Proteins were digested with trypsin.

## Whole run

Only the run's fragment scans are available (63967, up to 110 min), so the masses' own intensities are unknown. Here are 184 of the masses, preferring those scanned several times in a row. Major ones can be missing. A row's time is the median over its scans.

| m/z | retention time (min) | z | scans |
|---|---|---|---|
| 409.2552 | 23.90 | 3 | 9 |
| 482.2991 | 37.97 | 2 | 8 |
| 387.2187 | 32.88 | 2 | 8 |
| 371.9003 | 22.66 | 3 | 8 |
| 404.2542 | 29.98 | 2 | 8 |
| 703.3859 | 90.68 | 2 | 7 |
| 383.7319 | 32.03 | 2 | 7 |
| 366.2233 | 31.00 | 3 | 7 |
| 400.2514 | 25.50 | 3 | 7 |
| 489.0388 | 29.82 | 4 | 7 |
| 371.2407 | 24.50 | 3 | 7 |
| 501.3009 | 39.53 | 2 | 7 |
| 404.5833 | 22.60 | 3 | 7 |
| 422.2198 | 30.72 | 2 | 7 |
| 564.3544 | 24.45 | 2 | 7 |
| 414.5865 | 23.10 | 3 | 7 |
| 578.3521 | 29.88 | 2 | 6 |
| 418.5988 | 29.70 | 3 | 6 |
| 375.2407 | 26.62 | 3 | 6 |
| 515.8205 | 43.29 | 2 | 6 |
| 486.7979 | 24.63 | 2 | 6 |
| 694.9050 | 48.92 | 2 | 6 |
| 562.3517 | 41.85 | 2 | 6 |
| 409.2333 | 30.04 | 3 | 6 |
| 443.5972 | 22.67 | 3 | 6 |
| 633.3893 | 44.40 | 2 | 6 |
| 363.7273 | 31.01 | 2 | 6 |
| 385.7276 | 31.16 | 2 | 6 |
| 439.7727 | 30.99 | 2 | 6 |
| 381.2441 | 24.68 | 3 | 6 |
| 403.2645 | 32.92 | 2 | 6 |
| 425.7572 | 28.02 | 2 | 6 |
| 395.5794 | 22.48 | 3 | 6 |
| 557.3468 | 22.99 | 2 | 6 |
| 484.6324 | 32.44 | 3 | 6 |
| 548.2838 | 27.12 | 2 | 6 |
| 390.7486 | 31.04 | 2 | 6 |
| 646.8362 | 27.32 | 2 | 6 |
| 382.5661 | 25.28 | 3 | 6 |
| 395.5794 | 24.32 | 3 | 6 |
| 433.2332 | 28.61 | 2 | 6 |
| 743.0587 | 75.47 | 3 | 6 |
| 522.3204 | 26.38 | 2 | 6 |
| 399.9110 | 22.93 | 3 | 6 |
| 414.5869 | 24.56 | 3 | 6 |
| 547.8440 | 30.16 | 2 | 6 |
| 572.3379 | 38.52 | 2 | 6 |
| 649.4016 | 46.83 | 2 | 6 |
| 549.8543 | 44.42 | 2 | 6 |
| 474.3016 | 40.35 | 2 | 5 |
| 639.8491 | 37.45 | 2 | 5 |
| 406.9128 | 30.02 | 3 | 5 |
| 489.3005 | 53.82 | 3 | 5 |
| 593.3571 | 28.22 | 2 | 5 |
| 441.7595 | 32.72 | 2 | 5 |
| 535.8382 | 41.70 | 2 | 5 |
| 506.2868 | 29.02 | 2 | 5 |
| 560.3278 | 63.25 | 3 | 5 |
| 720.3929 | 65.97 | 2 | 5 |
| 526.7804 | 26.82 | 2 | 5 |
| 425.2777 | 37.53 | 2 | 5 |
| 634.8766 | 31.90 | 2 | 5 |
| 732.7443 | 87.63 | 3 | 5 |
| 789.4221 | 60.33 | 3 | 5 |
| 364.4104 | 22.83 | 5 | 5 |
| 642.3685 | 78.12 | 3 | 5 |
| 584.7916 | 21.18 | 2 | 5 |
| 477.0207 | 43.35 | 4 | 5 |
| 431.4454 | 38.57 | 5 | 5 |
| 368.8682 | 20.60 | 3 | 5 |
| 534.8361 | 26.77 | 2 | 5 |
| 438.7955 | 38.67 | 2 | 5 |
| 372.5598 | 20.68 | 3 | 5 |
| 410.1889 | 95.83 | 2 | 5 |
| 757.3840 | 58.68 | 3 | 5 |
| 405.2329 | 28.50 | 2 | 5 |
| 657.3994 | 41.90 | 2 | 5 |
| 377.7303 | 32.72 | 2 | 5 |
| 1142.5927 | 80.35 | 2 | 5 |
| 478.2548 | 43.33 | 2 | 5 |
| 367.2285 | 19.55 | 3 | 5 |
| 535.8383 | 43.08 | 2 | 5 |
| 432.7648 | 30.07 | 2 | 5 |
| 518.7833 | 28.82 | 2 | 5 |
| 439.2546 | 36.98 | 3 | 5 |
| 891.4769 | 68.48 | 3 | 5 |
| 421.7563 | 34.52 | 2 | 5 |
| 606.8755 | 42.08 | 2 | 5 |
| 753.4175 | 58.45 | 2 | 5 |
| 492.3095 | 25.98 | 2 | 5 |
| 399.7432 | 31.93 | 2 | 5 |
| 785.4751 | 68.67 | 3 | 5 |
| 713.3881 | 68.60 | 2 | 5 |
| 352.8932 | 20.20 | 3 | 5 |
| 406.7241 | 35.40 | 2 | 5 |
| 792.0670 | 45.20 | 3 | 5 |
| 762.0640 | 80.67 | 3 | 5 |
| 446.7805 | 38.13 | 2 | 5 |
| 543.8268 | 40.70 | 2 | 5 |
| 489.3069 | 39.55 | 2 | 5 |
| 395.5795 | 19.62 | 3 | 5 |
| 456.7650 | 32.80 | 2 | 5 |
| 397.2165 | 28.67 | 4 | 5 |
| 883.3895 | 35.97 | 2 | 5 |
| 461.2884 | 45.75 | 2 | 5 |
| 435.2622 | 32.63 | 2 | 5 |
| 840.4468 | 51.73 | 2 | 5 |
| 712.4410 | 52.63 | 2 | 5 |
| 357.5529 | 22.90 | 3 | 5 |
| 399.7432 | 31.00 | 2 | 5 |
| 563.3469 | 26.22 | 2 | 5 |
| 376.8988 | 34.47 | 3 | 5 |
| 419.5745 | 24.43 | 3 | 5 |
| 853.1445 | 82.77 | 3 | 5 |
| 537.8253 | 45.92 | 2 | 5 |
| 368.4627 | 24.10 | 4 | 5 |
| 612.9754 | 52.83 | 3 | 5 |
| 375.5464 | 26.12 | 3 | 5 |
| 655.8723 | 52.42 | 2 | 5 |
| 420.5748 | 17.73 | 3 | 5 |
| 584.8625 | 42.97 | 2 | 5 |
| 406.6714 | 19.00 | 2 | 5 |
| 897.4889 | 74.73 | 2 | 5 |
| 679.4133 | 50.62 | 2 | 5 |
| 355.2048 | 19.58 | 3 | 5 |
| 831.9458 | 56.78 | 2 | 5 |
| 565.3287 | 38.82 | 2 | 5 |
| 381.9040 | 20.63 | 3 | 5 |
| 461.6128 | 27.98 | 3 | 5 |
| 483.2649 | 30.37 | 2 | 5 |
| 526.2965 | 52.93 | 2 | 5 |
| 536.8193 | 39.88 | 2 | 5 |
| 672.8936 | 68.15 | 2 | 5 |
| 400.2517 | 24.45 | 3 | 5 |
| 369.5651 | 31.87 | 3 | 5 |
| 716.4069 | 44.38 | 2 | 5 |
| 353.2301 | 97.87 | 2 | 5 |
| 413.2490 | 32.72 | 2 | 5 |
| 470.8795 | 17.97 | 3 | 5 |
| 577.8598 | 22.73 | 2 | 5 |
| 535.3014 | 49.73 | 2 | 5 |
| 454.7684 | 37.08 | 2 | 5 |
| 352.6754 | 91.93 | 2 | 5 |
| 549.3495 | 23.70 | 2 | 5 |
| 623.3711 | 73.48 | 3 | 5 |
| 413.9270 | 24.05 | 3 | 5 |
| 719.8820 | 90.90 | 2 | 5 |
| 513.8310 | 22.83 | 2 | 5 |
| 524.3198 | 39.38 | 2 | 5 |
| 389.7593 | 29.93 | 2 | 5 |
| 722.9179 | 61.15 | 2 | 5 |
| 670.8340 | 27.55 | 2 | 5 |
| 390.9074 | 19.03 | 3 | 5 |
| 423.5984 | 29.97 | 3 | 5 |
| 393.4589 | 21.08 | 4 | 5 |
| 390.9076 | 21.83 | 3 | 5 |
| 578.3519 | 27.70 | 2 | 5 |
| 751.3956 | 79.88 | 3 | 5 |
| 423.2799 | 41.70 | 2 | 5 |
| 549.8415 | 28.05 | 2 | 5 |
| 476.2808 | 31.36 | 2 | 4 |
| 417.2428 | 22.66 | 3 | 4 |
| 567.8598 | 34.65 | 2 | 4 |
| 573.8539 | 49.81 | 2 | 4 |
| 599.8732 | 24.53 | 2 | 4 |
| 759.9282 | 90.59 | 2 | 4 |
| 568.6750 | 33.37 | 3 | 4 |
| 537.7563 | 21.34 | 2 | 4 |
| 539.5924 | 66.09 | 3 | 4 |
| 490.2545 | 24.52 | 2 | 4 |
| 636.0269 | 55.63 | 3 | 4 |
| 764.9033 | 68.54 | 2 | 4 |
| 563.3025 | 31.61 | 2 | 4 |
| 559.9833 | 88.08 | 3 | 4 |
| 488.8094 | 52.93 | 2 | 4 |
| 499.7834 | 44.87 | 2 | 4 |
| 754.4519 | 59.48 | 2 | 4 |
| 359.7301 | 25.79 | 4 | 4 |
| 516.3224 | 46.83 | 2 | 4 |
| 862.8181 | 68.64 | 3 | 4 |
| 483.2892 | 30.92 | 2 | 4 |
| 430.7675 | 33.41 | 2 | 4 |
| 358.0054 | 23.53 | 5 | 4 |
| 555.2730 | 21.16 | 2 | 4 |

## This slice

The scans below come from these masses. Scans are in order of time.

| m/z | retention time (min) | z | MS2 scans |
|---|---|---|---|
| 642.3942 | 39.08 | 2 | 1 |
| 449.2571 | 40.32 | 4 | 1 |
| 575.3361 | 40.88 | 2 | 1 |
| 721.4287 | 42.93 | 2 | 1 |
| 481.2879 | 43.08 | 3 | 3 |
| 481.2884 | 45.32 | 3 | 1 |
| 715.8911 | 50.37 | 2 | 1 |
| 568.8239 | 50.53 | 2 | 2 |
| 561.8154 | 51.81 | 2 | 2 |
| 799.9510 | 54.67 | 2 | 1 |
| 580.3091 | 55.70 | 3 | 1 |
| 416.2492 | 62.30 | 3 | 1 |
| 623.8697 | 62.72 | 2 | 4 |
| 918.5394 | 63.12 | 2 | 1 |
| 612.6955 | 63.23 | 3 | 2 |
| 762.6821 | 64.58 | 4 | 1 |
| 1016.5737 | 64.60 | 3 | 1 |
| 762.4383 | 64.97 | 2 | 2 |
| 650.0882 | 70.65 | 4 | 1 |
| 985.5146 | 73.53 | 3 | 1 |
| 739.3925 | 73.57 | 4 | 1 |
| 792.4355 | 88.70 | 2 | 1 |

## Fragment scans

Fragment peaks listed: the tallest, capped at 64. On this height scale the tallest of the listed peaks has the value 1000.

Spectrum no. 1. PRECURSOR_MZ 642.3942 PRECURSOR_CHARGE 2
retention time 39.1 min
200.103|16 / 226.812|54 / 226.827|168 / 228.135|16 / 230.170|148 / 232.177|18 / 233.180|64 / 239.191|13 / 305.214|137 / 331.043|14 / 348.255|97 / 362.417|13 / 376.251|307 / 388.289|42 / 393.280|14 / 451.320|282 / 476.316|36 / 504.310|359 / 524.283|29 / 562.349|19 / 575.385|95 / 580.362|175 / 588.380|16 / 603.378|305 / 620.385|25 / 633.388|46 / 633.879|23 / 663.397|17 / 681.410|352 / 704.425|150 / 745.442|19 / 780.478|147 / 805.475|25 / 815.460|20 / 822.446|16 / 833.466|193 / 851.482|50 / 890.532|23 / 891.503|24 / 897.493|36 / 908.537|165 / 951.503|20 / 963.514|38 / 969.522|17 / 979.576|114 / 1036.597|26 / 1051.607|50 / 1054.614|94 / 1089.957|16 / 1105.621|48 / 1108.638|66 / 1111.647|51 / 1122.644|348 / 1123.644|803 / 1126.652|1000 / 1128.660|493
Annotated peaks: -
Assignment: no confident match

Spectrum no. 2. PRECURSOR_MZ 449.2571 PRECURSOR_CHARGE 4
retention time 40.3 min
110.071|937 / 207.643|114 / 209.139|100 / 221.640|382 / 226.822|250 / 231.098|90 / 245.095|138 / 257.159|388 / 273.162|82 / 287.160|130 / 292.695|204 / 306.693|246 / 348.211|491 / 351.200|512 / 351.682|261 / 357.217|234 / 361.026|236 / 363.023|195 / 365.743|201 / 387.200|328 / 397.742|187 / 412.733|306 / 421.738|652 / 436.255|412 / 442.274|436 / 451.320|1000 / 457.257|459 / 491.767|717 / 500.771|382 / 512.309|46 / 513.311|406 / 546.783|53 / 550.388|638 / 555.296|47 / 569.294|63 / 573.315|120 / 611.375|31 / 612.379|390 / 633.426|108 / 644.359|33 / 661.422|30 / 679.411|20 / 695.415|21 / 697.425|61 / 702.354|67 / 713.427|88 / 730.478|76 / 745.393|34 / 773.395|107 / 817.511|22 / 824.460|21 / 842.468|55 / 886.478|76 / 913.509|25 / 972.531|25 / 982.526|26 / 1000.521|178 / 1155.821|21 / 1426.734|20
Annotated peaks: 451.32 (y1), 550.39 (y2), 697.43 (y3), 397.74 (y4 2+), 442.27 (b1), 221.64 (b1 2+), 513.31 (b2), 257.16 (b2 2+), 612.38 (b3), 306.69 (b3 2+), 713.43 (b4), 357.22 (b4 2+), 842.47 (b5), 421.74 (b5 2+), 913.51 (b6), 457.26 (b6 2+), 500.77 (b7 2+), 633.43 (y3-CH4SO), 679.41 (y3-H2O), 730.48 (y4-CH4SO), 365.74 (y4-CH4SO 2+), 817.51 (y5-CH4SO), 695.42 (b4-H2O), 348.21 (b4-H2O 2+), 824.46 (b5-H2O), 412.73 (b5-H2O 2+), 982.53 (b7-H2O), 491.77 (b7-H2O 2+), 231.10 (internal TE), 245.10 (internal PM[Oxidation]), 110.07 (imm(H))
Assignment: [TMTpro]-HAVTEASPM[Oxidation]VK[TMTpro]
P(correct): 99%

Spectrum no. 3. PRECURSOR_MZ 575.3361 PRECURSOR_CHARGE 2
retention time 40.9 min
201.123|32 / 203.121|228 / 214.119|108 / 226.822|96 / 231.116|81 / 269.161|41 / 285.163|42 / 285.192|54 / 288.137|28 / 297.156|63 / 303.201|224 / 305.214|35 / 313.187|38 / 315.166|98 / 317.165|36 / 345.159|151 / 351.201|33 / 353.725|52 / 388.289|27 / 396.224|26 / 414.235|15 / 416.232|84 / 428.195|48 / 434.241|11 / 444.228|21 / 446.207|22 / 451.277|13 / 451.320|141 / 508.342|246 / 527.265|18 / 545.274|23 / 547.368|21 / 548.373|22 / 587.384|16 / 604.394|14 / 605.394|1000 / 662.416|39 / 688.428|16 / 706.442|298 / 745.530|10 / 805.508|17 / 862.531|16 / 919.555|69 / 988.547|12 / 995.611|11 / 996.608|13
Annotated peaks: 451.32 (y1), 508.34 (y2), 605.39 (y3), 706.44 (y4), 353.73 (y4 2+), 805.51 (y5), 862.53 (y6), 919.56 (y7), 231.12 (b2), 288.14 (b3), 345.16 (b4), 444.23 (b5), 545.27 (b6), 587.38 (y3-H2O), 688.43 (y4-H2O), 451.28 (y7-H2O 2+), 527.27 (b6-H2O), 203.12 (a2), 317.17 (a4), 416.23 (a5), 201.12 (internal VT), 214.12 (internal VGG), 313.19 (internal VGGV), 315.17 (internal GGVT), 305.21 (intact tag)
Assignment: MVGGVTPGK[TMTpro]
P(correct): 99%

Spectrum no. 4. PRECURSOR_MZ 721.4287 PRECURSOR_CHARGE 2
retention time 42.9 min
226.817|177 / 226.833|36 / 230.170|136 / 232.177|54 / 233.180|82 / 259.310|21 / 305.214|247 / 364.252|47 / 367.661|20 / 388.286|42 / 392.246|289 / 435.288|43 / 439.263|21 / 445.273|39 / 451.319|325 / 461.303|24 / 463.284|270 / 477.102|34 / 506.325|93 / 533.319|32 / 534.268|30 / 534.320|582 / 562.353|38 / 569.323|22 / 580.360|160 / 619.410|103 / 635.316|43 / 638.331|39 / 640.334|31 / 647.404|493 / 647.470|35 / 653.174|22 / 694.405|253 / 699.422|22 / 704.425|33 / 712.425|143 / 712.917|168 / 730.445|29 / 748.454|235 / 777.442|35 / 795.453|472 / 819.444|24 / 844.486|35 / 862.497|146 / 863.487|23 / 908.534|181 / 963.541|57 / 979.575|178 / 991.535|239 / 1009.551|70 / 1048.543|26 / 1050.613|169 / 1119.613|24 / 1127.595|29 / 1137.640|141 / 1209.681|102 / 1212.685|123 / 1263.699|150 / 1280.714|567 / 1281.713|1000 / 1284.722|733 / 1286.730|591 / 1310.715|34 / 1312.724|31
Annotated peaks: 451.32 (y1), 580.36 (y2), 694.41 (y3), 795.45 (y4), 908.53 (y5), 979.58 (y6), 1050.61 (y7), 392.25 (b1), 463.28 (b2), 534.32 (b3), 647.40 (b4), 748.45 (b5), 862.50 (b6), 991.54 (b7), 562.35 (y2-H2O), 777.44 (y4-H2O), 445.27 (b2-H2O), 730.45 (b5-H2O), 844.49 (b6-H2O), 364.25 (a1), 435.29 (a2), 506.33 (a3), 619.41 (a4), 963.54 (a7), 712.43 (parent-H2O 2+), 712.92 (parent-NH3 2+), 305.21 (intact tag)
Assignment: [TMTpro]-SAAITNEK[TMTpro]
P(correct): 99%

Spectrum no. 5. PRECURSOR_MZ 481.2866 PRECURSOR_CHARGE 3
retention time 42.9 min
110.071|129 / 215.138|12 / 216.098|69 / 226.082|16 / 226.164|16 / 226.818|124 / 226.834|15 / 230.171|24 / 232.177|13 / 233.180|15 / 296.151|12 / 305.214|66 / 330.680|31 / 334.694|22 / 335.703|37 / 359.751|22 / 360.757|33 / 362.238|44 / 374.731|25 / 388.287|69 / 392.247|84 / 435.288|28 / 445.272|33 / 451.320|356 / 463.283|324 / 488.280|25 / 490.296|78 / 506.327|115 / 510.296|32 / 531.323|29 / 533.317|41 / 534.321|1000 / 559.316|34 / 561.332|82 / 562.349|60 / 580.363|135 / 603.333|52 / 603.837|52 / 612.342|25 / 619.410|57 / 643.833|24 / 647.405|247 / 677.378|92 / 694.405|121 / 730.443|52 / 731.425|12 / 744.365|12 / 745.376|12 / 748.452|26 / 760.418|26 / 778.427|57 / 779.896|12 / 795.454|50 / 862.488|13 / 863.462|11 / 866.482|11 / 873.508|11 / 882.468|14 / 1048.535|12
Same neutral mass as scan 4, in a different charge state and at about the same time. Recurring here: that scan's b3, b4, b5, b6, y1, y2, y3 and y4.
Annotated peaks: 451.32 (y1), 226.16 (y1 2+), 580.36 (y2), 694.41 (y3), 795.45 (y4), 490.30 (y6 2+), 392.25 (b1), 463.28 (b2), 534.32 (b3), 647.41 (b4), 748.45 (b5), 862.49 (b6), 562.35 (y2-H2O), 677.38 (y3-NH3), 778.43 (y4-NH3), 445.27 (b2-H2O), 730.44 (b5-H2O), 435.29 (a2), 506.33 (a3), 619.41 (a4), 215.14 (internal IT), 216.10 (internal TN), 305.21 (intact tag)
Assignment: [TMTpro]-SAAITNEK[TMTpro]
P(correct): 99%

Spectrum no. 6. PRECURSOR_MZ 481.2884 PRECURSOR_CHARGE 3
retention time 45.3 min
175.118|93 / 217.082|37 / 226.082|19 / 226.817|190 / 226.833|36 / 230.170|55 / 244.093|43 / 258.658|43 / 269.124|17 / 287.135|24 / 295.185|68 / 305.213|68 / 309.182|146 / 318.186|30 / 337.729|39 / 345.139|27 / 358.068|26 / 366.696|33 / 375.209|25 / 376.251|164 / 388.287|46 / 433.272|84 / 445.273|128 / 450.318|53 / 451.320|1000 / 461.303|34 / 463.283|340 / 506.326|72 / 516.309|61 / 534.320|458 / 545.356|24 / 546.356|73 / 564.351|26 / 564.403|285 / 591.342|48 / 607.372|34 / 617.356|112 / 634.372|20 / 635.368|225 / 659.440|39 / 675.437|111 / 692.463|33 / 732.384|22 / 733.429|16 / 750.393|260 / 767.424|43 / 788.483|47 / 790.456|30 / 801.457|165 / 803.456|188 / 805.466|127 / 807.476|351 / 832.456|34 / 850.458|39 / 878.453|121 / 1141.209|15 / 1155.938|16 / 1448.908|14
Annotated peaks: 451.32 (y1), 564.40 (y2), 692.46 (y3), 376.25 (b1), 463.28 (b2), 534.32 (b3), 635.37 (b4), 750.39 (b5), 878.45 (b6), 675.44 (y3-NH3), 790.46 (y4-NH3), 445.27 (b2-H2O), 516.31 (b3-H2O), 617.36 (b4-H2O), 732.38 (b5-H2O), 506.33 (a3), 607.37 (a4), 850.46 (a6), 217.08 (internal TD), 244.09 (internal DQ), 345.14 (internal TDQ), 305.21 (intact tag)
Assignment: [TMTpro]-ASATDQLK[TMTpro]
P(correct): 99%

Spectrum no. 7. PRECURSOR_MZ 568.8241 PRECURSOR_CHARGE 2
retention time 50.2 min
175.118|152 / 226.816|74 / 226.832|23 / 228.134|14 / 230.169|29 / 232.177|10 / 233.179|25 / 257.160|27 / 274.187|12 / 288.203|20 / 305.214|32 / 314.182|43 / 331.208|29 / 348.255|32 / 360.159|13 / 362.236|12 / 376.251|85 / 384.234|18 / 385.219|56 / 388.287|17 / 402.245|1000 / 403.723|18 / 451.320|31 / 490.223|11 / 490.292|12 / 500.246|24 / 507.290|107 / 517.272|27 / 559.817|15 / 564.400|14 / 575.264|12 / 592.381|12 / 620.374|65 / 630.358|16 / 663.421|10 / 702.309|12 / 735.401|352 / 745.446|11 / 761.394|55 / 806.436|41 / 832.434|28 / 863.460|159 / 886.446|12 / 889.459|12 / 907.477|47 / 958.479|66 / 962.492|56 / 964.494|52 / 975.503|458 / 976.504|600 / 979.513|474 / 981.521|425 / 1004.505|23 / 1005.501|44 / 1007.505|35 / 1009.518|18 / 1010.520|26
Annotated peaks: 175.12 (y1), 274.19 (y2), 331.21 (y3), 402.25 (y4), 517.27 (y5), 630.36 (y6), 761.39 (y7), 376.25 (b1), 507.29 (b2), 620.37 (b3), 735.40 (b4), 806.44 (b5), 863.46 (b6), 257.16 (y2-NH3), 314.18 (y3-NH3), 384.23 (y4-H2O), 385.22 (y4-NH3), 500.25 (y5-NH3), 348.26 (a1), 592.38 (a3), 559.82 (parent-H2O 2+), 228.13 (internal AGV), 360.16 (internal MID), 305.21 (intact tag)
Assignment: [TMTpro]-AMIDAGVR
P(correct): 99%

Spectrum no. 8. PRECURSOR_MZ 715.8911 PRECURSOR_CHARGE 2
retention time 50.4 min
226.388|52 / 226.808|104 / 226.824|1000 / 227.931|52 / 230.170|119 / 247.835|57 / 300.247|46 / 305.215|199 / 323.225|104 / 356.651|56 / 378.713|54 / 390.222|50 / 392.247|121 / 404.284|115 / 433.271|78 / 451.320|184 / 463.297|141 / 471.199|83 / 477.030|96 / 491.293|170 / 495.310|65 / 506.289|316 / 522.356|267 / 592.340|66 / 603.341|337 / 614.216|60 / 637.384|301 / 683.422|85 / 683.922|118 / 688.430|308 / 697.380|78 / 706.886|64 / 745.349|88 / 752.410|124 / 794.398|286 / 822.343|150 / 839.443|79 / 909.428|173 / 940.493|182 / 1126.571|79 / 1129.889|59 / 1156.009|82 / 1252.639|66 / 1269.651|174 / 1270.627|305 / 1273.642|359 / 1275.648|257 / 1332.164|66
Annotated peaks: 451.32 (y1), 522.36 (y2), 637.38 (y3), 752.41 (y4), 839.44 (y5), 940.49 (y6), 491.29 (b1), 592.34 (b2), 794.40 (b4), 909.43 (b5), 463.30 (a1), 706.89 (parent-H2O 2+), 305.22 (intact tag)
Assignment: [TMTpro]-WTSN[Deamidated]DAK[TMTpro]
P(correct): 99%

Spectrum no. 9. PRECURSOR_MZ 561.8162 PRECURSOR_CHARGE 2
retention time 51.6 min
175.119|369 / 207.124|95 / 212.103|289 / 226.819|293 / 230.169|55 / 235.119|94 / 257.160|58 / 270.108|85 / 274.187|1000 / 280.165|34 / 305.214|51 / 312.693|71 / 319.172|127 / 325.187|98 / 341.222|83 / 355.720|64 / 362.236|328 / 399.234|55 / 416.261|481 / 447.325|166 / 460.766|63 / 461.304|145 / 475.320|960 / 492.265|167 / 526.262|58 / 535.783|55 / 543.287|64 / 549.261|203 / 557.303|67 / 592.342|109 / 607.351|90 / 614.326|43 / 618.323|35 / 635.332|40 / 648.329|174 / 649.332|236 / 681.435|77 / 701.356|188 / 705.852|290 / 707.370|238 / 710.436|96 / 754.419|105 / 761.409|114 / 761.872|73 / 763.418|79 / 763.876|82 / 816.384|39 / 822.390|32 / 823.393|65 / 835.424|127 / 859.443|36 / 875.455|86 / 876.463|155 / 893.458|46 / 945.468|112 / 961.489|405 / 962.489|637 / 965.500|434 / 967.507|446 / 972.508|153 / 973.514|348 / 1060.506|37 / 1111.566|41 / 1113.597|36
Annotated peaks: 175.12 (y1), 416.26 (y3), 362.24 (b1), 461.30 (b2), 592.34 (b3), 707.37 (b4), 835.42 (b5), 399.23 (y3-NH3), 305.21 (intact tag)
Assignment: [TMTpro]-GVMDQLR
P(correct): 95%
Likely co-fragmented peptide: [TMTpro]-GIPHPNIVTESGR, 3+, precursor 560.98. Ions: 319.17 (y3), 475.32 (b2), 549.26 (y5), 648.33 (y6), 761.41 (y7), 875.46 (y8), 972.51 (y9)

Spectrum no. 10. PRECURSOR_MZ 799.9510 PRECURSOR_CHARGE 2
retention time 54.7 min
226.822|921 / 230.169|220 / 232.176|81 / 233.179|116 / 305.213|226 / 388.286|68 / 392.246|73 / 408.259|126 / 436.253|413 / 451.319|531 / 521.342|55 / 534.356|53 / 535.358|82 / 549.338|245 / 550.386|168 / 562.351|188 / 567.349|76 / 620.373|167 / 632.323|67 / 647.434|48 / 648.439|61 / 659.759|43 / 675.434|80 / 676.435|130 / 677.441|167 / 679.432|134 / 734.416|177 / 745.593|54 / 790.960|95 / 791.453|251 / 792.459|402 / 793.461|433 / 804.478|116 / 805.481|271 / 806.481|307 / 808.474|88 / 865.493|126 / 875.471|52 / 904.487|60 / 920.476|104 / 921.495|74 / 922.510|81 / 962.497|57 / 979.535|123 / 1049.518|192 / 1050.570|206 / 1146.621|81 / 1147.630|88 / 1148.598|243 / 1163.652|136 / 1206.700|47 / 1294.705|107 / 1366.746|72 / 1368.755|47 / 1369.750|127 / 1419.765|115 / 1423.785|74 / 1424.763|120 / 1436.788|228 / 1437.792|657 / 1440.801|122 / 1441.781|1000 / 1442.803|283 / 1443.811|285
Annotated peaks: 451.32 (y1), 550.39 (y2), 679.43 (y3), 808.47 (y4), 865.49 (y5), 979.54 (y6), 1050.57 (y7), 1163.65 (y8), 436.25 (b1), 549.34 (b2), 620.37 (b3), 734.42 (b4), 920.48 (b6), 1049.52 (b7), 1148.60 (b8), 1146.62 (y8-NH3), 408.26 (a1), 521.34 (a2), 305.21 (intact tag), 1147.63 (y8-NH3 M+1)
Assignment: [TMTpro]-MIANGEEVK[TMTpro]
P(correct): 90%

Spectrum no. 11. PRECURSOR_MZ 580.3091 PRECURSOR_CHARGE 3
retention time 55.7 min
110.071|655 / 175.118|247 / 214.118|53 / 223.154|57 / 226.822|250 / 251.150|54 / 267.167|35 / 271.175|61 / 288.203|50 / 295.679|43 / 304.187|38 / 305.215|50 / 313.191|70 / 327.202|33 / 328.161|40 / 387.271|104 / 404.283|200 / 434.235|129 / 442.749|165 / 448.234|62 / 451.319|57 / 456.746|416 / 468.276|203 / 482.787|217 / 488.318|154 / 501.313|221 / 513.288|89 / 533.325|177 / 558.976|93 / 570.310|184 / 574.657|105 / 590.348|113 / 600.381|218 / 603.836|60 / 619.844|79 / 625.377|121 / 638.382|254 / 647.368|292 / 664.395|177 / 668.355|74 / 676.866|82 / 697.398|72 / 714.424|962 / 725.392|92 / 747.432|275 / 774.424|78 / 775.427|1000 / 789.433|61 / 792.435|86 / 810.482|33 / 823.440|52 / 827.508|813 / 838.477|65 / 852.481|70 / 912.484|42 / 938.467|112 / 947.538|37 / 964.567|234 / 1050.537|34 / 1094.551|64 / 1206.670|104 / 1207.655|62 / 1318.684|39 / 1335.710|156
Annotated peaks: 175.12 (y1), 387.27 (y3), 488.32 (y4), 625.38 (y5), 313.19 (y5 2+), 468.28 (b1), 638.38 (b3), 852.48 (b5), 304.19 (y5-H2O 2+), 823.44 (y7-CH4SO), 938.47 (y8-CH4SO), 1094.55 (y10-CH4SO), 1050.54 (b7-CH4SO), 558.98 (parent-CH4SO 3+), 110.07 (imm(H)), 305.22 (intact tag)
Assignment: [TMTpro]-YIGVDM[Oxidation]DHTLVR
P(correct): 95%

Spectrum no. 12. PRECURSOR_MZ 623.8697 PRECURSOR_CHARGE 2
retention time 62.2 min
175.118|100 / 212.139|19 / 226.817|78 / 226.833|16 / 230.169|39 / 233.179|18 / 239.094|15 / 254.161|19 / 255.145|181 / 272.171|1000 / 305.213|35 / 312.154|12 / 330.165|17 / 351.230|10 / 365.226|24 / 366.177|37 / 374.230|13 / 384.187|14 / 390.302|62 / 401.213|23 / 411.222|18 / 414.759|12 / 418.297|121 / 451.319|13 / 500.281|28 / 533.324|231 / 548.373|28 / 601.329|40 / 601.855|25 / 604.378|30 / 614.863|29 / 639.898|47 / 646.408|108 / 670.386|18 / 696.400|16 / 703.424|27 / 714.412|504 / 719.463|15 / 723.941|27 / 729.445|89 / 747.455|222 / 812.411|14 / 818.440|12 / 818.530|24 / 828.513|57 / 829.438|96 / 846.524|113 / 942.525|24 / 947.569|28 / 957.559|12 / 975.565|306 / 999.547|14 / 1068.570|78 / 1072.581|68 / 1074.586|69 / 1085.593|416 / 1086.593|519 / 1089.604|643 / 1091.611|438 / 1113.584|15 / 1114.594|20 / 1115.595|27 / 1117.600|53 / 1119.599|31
Annotated peaks: 175.12 (y1), 272.17 (y2), 401.21 (y3), 500.28 (y4), 601.33 (y5), 714.41 (y6), 829.44 (y7), 418.30 (b1), 533.32 (b2), 646.41 (b3), 747.46 (b4), 846.52 (b5), 975.57 (b6), 254.16 (y2-H2O), 255.15 (y2-NH3), 384.19 (y3-NH3), 696.40 (y6-H2O), 812.41 (y7-NH3), 729.45 (b4-H2O), 828.51 (b5-H2O), 957.56 (b6-H2O), 390.30 (a1), 719.46 (a4), 818.53 (a5), 947.57 (a6), 614.86 (parent-H2O 2+), 312.15 (internal DLT-H2O), 330.17 (internal DLT), 305.21 (intact tag)
Assignment: [TMTpro]-IDLTVEPR
P(correct): 99%

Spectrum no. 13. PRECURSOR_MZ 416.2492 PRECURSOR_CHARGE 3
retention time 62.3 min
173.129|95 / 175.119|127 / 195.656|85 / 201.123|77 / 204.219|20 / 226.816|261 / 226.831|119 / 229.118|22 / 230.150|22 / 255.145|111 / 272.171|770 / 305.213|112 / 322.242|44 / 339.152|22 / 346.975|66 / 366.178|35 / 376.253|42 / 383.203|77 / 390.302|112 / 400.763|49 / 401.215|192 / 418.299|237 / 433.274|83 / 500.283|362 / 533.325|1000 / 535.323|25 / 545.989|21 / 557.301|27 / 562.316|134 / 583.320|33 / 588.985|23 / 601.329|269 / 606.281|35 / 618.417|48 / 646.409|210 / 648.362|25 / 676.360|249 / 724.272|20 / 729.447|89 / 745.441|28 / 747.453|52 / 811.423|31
Same neutral mass as scan 12, in a different charge state and at about the same time. The peaks in common include scan 12's b2, b3, b4, y1, y2, y3, y4 and y5.
Annotated peaks: 175.12 (y1), 272.17 (y2), 401.22 (y3), 500.28 (y4), 601.33 (y5), 418.30 (b1), 533.33 (b2), 646.41 (b3), 747.45 (b4), 255.15 (y2-NH3), 383.20 (y3-H2O), 583.32 (y5-H2O), 811.42 (y7-H2O), 729.45 (b4-H2O), 390.30 (a1), 618.42 (a3), 173.13 (internal TV-CO), 201.12 (internal TV), 229.12 (internal DL), 305.21 (intact tag)
Assignment: [TMTpro]-IDLTVEPR
P(correct): 99%

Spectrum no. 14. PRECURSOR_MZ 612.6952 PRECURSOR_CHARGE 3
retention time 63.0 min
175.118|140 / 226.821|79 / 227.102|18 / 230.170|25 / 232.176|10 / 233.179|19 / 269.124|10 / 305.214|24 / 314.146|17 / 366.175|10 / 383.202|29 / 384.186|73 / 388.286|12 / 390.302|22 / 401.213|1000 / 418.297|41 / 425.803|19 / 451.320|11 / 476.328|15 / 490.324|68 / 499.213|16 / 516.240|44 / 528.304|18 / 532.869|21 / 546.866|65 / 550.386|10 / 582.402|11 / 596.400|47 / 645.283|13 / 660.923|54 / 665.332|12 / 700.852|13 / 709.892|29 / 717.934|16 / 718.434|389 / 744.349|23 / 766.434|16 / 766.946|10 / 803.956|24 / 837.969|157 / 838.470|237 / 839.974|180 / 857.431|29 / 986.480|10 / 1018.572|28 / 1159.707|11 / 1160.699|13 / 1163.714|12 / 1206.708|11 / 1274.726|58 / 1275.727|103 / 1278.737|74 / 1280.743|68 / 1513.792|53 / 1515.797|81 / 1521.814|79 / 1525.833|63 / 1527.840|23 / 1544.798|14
Annotated peaks: 175.12 (y1), 401.21 (y3), 516.24 (y4), 645.28 (y5), 744.35 (y6), 857.43 (y7), 986.48 (y8), 709.89 (y9 2+), 418.30 (b1), 425.80 (b2 2+), 490.32 (b3 2+), 546.87 (b4 2+), 596.40 (b5 2+), 660.92 (b6 2+), 718.43 (b7 2+), 383.20 (y3-H2O), 384.19 (y3-NH3), 499.21 (y4-NH3), 390.30 (a1), 227.10 (internal PE), 305.21 (intact tag)
Assignment: [TMTpro]-IK[TMTpro]ELVEDPER
P(correct): 99%

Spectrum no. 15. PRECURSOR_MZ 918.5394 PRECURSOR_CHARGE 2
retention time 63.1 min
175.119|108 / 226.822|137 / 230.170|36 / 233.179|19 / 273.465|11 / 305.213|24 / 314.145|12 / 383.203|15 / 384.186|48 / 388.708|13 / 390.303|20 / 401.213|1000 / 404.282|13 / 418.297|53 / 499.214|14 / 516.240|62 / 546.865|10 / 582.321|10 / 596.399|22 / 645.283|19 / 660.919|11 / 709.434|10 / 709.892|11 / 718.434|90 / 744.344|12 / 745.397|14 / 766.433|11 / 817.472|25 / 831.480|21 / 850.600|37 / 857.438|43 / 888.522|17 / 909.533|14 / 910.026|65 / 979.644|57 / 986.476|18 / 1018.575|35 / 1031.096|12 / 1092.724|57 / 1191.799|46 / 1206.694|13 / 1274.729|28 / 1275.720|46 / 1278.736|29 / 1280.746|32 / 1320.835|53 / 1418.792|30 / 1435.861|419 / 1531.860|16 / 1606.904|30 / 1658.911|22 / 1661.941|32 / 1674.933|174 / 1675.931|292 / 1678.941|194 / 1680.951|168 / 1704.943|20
The same neutral mass as scan 14, at another charge and at about the same time. Shared peaks include scan 14's y1, y3, y4, y5, y6, y7, y8 and y9 2+.
Annotated peaks: 175.12 (y1), 401.21 (y3), 516.24 (y4), 645.28 (y5), 744.34 (y6), 857.44 (y7), 986.48 (y8), 709.89 (y9 2+), 418.30 (b1), 850.60 (b2), 979.64 (b3), 1092.72 (b4), 1191.80 (b5), 596.40 (b5 2+), 1320.84 (b6), 660.92 (b6 2+), 1435.86 (b7), 718.43 (b7 2+), 1661.94 (b9), 831.48 (b9 2+), 383.20 (y3-H2O), 384.19 (y3-NH3), 499.21 (y4-NH3), 709.43 (b7-H2O 2+), 390.30 (a1), 909.53 (parent-H2O 2+), 910.03 (parent-NH3 2+), 305.21 (intact tag)
Assignment: [TMTpro]-IK[TMTpro]ELVEDPER
P(correct): 99%

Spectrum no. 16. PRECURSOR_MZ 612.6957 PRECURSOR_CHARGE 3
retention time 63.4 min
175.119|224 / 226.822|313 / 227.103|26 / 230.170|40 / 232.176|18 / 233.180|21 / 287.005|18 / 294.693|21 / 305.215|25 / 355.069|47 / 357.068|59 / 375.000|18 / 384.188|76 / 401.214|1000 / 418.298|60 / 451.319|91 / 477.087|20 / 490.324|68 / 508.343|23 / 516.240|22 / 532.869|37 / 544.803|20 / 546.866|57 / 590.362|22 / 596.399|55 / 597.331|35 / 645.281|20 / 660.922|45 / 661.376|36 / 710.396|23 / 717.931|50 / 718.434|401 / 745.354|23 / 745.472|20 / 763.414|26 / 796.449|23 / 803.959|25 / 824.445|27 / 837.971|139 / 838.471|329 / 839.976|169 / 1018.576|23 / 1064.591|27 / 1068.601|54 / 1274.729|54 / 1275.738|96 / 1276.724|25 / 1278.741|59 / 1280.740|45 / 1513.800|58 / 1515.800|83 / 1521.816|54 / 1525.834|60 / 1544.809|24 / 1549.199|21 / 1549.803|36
The same neutral mass as scan 15, in a different charge state and at about the same time. Shared peaks include that scan's b1, b5 2+, b6 2+, b7 2+, y1, y3, y4 and y5.
Annotated peaks: 175.12 (y1), 401.21 (y3), 516.24 (y4), 645.28 (y5), 418.30 (b1), 490.32 (b3 2+), 546.87 (b4 2+), 596.40 (b5 2+), 660.92 (b6 2+), 718.43 (b7 2+), 384.19 (y3-NH3), 227.10 (internal PE), 305.22 (intact tag)
Assignment: [TMTpro]-IK[TMTpro]ELVEDPER
P(correct): 99%

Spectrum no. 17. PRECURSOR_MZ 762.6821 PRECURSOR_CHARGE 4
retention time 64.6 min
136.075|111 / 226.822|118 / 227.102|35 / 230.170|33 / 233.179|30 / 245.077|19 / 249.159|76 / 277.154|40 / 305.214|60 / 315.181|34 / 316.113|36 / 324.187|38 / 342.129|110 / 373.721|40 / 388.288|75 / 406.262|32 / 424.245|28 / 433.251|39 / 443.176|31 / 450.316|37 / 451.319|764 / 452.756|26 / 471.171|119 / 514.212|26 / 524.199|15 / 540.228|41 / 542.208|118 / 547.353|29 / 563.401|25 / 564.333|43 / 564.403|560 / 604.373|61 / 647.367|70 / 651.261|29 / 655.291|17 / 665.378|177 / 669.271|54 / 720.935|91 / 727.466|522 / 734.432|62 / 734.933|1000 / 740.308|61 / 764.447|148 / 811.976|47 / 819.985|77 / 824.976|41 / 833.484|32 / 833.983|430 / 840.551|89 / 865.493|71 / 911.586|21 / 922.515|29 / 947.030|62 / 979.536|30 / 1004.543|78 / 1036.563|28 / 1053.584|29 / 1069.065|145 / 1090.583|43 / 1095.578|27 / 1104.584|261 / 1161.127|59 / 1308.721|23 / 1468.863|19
Annotated peaks: 451.32 (y1), 564.40 (y2), 727.47 (y3), 840.55 (y4), 911.59 (y5), 406.26 (b1), 564.33 (b3), 665.38 (b4), 764.45 (b5), 865.49 (b6), 922.52 (b7), 979.54 (b8), 1036.56 (b9), 1468.86 (b10), 734.93 (b10 2+), 833.98 (b12 2+), 947.03 (b14 2+), 1004.54 (b15 2+), 1069.07 (b16 2+), 1104.58 (b17 2+), 1161.13 (b18 2+), 647.37 (b4-H2O), 824.98 (b12-H2O 2+), 1095.58 (b17-H2O 2+), 227.10 (internal PE), 245.08 (internal ED), 249.16 (internal IY-CO), 277.15 (internal IY), 316.11 (internal DEA), 342.13 (internal PED), 443.18 (internal TPED), 471.17 (internal PEDE), 540.23 (internal PTPED), 542.21 (internal PEDEA), 547.35 (internal GGK[TMTpro]), 604.37 (internal GGGK[TMTpro]), 655.29 (internal PEDEAI), 669.27 (internal PTPEDE), 136.08 (imm(Y)), 305.21 (intact tag)
Assignment: [TMTpro]-TGTTVTGGGK[TMTpro]PTPEDEAIYIK[TMTpro]
P(correct): 99%

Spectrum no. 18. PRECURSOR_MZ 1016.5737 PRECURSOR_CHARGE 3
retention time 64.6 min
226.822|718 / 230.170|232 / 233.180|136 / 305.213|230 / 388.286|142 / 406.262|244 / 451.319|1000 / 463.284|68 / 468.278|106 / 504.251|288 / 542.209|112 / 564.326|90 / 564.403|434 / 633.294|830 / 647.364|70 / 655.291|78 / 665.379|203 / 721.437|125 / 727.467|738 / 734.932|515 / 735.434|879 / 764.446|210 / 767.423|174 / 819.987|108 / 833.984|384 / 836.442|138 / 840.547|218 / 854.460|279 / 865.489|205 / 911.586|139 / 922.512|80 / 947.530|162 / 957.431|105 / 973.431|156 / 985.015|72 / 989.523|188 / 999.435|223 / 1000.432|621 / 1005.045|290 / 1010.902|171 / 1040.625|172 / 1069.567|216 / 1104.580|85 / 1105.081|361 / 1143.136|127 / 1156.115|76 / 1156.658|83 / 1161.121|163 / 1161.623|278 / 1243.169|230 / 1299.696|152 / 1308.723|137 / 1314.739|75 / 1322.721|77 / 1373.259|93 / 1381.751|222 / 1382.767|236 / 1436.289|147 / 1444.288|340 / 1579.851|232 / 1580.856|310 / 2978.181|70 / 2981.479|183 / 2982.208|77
Same neutral mass as scan 17, in a different charge state and at about the same time. Recurring here: that scan's b12 2+, b17 2+, b18 2+, y1, y2, y3, y4 and y5.
Annotated peaks: 451.32 (y1), 564.40 (y2), 727.47 (y3), 840.55 (y4), 911.59 (y5), 1040.63 (y6), 1381.75 (y9), 1579.85 (y11), 406.26 (b1), 463.28 (b2), 564.33 (b3), 665.38 (b4), 764.45 (b5), 865.49 (b6), 922.51 (b7), 734.93 (b10 2+), 833.98 (b12 2+), 1104.58 (b17 2+), 1161.12 (b18 2+), 647.36 (b4-H2O), 1010.90 (parent-NH3 3+), 542.21 (internal PEDEA), 655.29 (internal PEDEAI), 305.21 (intact tag), 735.43 (b10 2+ M+1), 1161.62 (b18 2+ M+1), 1580.86 (y11 M+1)
Assignment: [TMTpro]-TGTTVTGGGK[TMTpro]PTPEDEAIYIK[TMTpro]
P(correct): 99%

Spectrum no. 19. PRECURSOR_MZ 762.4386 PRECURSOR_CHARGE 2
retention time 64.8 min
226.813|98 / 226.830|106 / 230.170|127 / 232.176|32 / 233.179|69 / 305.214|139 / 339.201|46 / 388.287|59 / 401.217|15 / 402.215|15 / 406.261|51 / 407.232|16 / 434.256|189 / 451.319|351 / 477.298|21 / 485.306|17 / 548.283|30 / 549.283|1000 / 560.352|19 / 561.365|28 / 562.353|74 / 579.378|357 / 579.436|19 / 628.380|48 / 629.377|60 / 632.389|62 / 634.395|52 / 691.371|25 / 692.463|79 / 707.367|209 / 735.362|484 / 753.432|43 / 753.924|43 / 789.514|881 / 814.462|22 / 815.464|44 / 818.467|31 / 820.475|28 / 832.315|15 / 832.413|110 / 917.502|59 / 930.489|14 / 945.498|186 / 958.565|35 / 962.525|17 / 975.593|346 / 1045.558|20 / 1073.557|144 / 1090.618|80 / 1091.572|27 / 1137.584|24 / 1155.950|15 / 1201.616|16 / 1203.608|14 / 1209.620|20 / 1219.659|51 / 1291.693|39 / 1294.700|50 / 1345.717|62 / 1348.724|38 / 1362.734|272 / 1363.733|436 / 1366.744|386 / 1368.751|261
Annotated peaks: 451.32 (y1), 579.38 (y2), 692.46 (y3), 789.51 (y4), 975.59 (y5), 1090.62 (y6), 434.26 (b1), 549.28 (b2), 735.36 (b3), 832.41 (b4), 945.50 (b5), 1073.56 (b6), 561.37 (y2-H2O), 562.35 (y2-NH3), 958.57 (y5-NH3), 406.26 (a1), 707.37 (a3), 917.50 (a5), 1045.56 (a6), 753.43 (parent-H2O 2+), 753.92 (parent-NH3 2+), 339.20 (internal PIQ), 305.21 (intact tag)
Assignment: [TMTpro]-EDWPIQK[TMTpro]
P(correct): 99%

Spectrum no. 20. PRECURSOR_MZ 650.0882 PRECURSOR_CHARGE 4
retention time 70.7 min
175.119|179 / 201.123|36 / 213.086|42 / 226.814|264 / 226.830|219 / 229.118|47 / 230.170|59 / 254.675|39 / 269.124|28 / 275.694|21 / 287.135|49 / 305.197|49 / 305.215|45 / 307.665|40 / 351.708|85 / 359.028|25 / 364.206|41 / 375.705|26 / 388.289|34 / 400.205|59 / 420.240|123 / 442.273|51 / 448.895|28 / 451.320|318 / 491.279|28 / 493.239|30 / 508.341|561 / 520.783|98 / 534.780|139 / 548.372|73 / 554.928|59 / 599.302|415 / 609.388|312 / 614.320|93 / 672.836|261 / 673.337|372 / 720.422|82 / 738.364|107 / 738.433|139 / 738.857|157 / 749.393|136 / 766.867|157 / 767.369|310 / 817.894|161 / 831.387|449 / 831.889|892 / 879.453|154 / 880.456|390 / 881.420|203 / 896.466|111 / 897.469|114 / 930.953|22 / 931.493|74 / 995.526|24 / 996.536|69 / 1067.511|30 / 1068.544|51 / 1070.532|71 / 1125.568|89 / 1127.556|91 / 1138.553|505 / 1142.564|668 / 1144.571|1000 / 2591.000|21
Annotated peaks: 451.32 (y1), 508.34 (y2), 254.68 (y2 2+), 609.39 (y3), 305.20 (y3 2+), 738.43 (y4), 442.27 (b1), 614.32 (b3), 307.67 (b3 2+), 364.21 (b4 2+), 931.49 (b6), 1068.54 (b7), 534.78 (b7 2+), 599.30 (b8 2+), 672.84 (b9 2+), 448.90 (b9 3+), 766.87 (b11 2+), 831.39 (b12 2+), 720.42 (y4-H2O), 305.22 (intact tag), 673.34 (b9 2+ M+1), 831.89 (b12 2+ M+1)
Assignment: [TMTpro]-HGDIFGHEFMGEVVETGK[TMTpro]
P(correct): 99%

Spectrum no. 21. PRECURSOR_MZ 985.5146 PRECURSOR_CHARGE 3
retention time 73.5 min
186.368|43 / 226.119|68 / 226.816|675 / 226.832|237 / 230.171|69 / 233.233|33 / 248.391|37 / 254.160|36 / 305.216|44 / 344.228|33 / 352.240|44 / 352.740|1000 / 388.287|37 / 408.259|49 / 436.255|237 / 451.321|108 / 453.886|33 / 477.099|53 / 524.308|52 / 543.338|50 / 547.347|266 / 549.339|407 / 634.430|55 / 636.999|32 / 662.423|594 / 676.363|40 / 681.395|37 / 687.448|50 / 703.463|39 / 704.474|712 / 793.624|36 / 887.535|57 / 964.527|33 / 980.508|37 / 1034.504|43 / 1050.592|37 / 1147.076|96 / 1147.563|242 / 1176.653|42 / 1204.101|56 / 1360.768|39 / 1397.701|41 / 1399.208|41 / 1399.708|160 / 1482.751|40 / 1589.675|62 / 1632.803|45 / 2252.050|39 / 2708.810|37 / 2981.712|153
Annotated peaks: 451.32 (y1), 704.47 (y3), 352.74 (y3 2+), 524.31 (y6 2+), 1176.65 (y7), 1360.77 (y9), 1034.50 (y15 2+), 1147.08 (y17 2+), 436.26 (b1), 549.34 (b2), 662.42 (b3), 887.54 (b5), 1050.59 (b6), 687.45 (y3-NH3), 344.23 (y3-NH3 2+), 408.26 (a1), 634.43 (a3), 226.12 (internal PQ), 254.16 (internal PR), 305.22 (intact tag)
Assignment: [TMTpro]-MLLPQYDENGEAIEVEDPRK[TMTpro]
P(correct): 99%

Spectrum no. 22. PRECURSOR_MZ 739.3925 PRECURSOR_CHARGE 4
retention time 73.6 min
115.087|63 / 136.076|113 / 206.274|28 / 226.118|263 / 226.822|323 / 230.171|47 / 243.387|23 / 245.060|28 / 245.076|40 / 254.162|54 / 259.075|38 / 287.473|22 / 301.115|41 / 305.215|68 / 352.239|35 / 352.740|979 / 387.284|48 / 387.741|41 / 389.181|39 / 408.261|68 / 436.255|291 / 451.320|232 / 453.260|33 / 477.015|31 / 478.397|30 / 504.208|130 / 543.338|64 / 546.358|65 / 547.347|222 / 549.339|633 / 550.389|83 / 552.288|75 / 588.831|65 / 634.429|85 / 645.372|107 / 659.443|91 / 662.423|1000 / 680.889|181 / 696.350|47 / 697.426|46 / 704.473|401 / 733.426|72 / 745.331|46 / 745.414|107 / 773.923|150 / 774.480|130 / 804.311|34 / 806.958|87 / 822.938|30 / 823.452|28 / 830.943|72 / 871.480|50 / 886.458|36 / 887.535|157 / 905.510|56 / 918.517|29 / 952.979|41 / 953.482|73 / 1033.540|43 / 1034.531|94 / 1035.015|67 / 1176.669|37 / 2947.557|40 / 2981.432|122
Same neutral mass as scan 21, in a different charge state and at about the same time. Recurring here: scan 21's b1, b2, b3, b5, y1, y3 and y3 2+.
Annotated peaks: 451.32 (y1), 704.47 (y3), 352.74 (y3 2+), 588.83 (y7 2+), 645.37 (y8 2+), 680.89 (y9 2+), 745.41 (y10 2+), 773.92 (y11 2+), 830.94 (y12 2+), 952.98 (y14 2+), 436.26 (b1), 549.34 (b2), 662.42 (b3), 887.54 (b5), 886.46 (y13-H2O 2+), 408.26 (a1), 634.43 (a3), 226.12 (internal PQ), 245.08 (internal DE), 254.16 (internal PR), 301.12 (internal ENG), 389.18 (internal PQY), 504.21 (internal PQYD), 136.08 (imm(Y)), 305.22 (intact tag), 953.48 (y14 2+ M+1)
Assignment: [TMTpro]-MLLPQYDENGEAIEVEDPRK[TMTpro]
P(correct): 99%

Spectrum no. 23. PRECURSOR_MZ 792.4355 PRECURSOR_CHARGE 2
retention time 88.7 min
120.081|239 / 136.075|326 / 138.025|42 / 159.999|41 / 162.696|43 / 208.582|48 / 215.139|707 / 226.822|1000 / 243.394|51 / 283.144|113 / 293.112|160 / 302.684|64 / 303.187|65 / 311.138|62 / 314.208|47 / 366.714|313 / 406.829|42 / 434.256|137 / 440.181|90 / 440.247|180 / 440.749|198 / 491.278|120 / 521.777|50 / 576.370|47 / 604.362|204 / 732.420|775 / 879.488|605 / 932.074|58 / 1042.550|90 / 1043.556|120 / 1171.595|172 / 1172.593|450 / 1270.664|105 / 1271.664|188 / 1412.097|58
Annotated peaks: 215.14 (y2), 314.21 (y3), 434.26 (b1), 491.28 (b2), 604.36 (b3), 732.42 (b4), 879.49 (b5), 1042.55 (b6), 1171.60 (b7), 1270.66 (b8), 576.37 (a3), 283.14 (internal FY-CO), 293.11 (internal YE), 311.14 (internal FY), 440.18 (internal FYE), 120.08 (imm(F)), 136.08 (imm(Y))
Assignment: [TMTpro]-EGLQFYEVVPV
P(correct): 99%

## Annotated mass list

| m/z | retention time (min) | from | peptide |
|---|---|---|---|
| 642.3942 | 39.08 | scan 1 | unlabelled |
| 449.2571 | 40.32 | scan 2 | [TMTpro]-HAVTEASPM[Oxidation]VK[TMTpro] |
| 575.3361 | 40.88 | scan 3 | MVGGVTPGK[TMTpro] |
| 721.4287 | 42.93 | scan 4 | [TMTpro]-SAAITNEK[TMTpro] |
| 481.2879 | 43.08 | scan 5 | [TMTpro]-SAAITNEK[TMTpro] |
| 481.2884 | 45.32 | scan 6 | [TMTpro]-ASATDQLK[TMTpro] |
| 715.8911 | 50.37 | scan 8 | [TMTpro]-WTSN[Deamidated]DAK[TMTpro] |
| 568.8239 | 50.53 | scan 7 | [TMTpro]-AMIDAGVR |
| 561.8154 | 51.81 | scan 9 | [TMTpro]-GVMDQLR |
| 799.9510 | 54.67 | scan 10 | [TMTpro]-MIANGEEVK[TMTpro] |
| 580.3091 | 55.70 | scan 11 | [TMTpro]-YIGVDM[Oxidation]DHTLVR |
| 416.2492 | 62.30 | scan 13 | [TMTpro]-IDLTVEPR |
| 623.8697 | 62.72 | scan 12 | [TMTpro]-IDLTVEPR |
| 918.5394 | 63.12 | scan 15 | [TMTpro]-IK[TMTpro]ELVEDPER |
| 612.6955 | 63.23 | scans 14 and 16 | [TMTpro]-IK[TMTpro]ELVEDPER |
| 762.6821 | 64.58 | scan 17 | [TMTpro]-TGTTVTGGGK[TMTpro]PTPEDEAIYIK[TMTpro] |
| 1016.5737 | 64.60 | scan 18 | [TMTpro]-TGTTVTGGGK[TMTpro]PTPEDEAIYIK[TMTpro] |
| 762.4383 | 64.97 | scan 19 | [TMTpro]-EDWPIQK[TMTpro] |
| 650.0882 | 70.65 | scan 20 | [TMTpro]-HGDIFGHEFMGEVVETGK[TMTpro] |
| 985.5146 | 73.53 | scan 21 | [TMTpro]-MLLPQYDENGEAIEVEDPRK[TMTpro] |
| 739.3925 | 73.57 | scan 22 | [TMTpro]-MLLPQYDENGEAIEVEDPRK[TMTpro] |
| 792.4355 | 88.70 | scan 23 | [TMTpro]-EGLQFYEVVPV |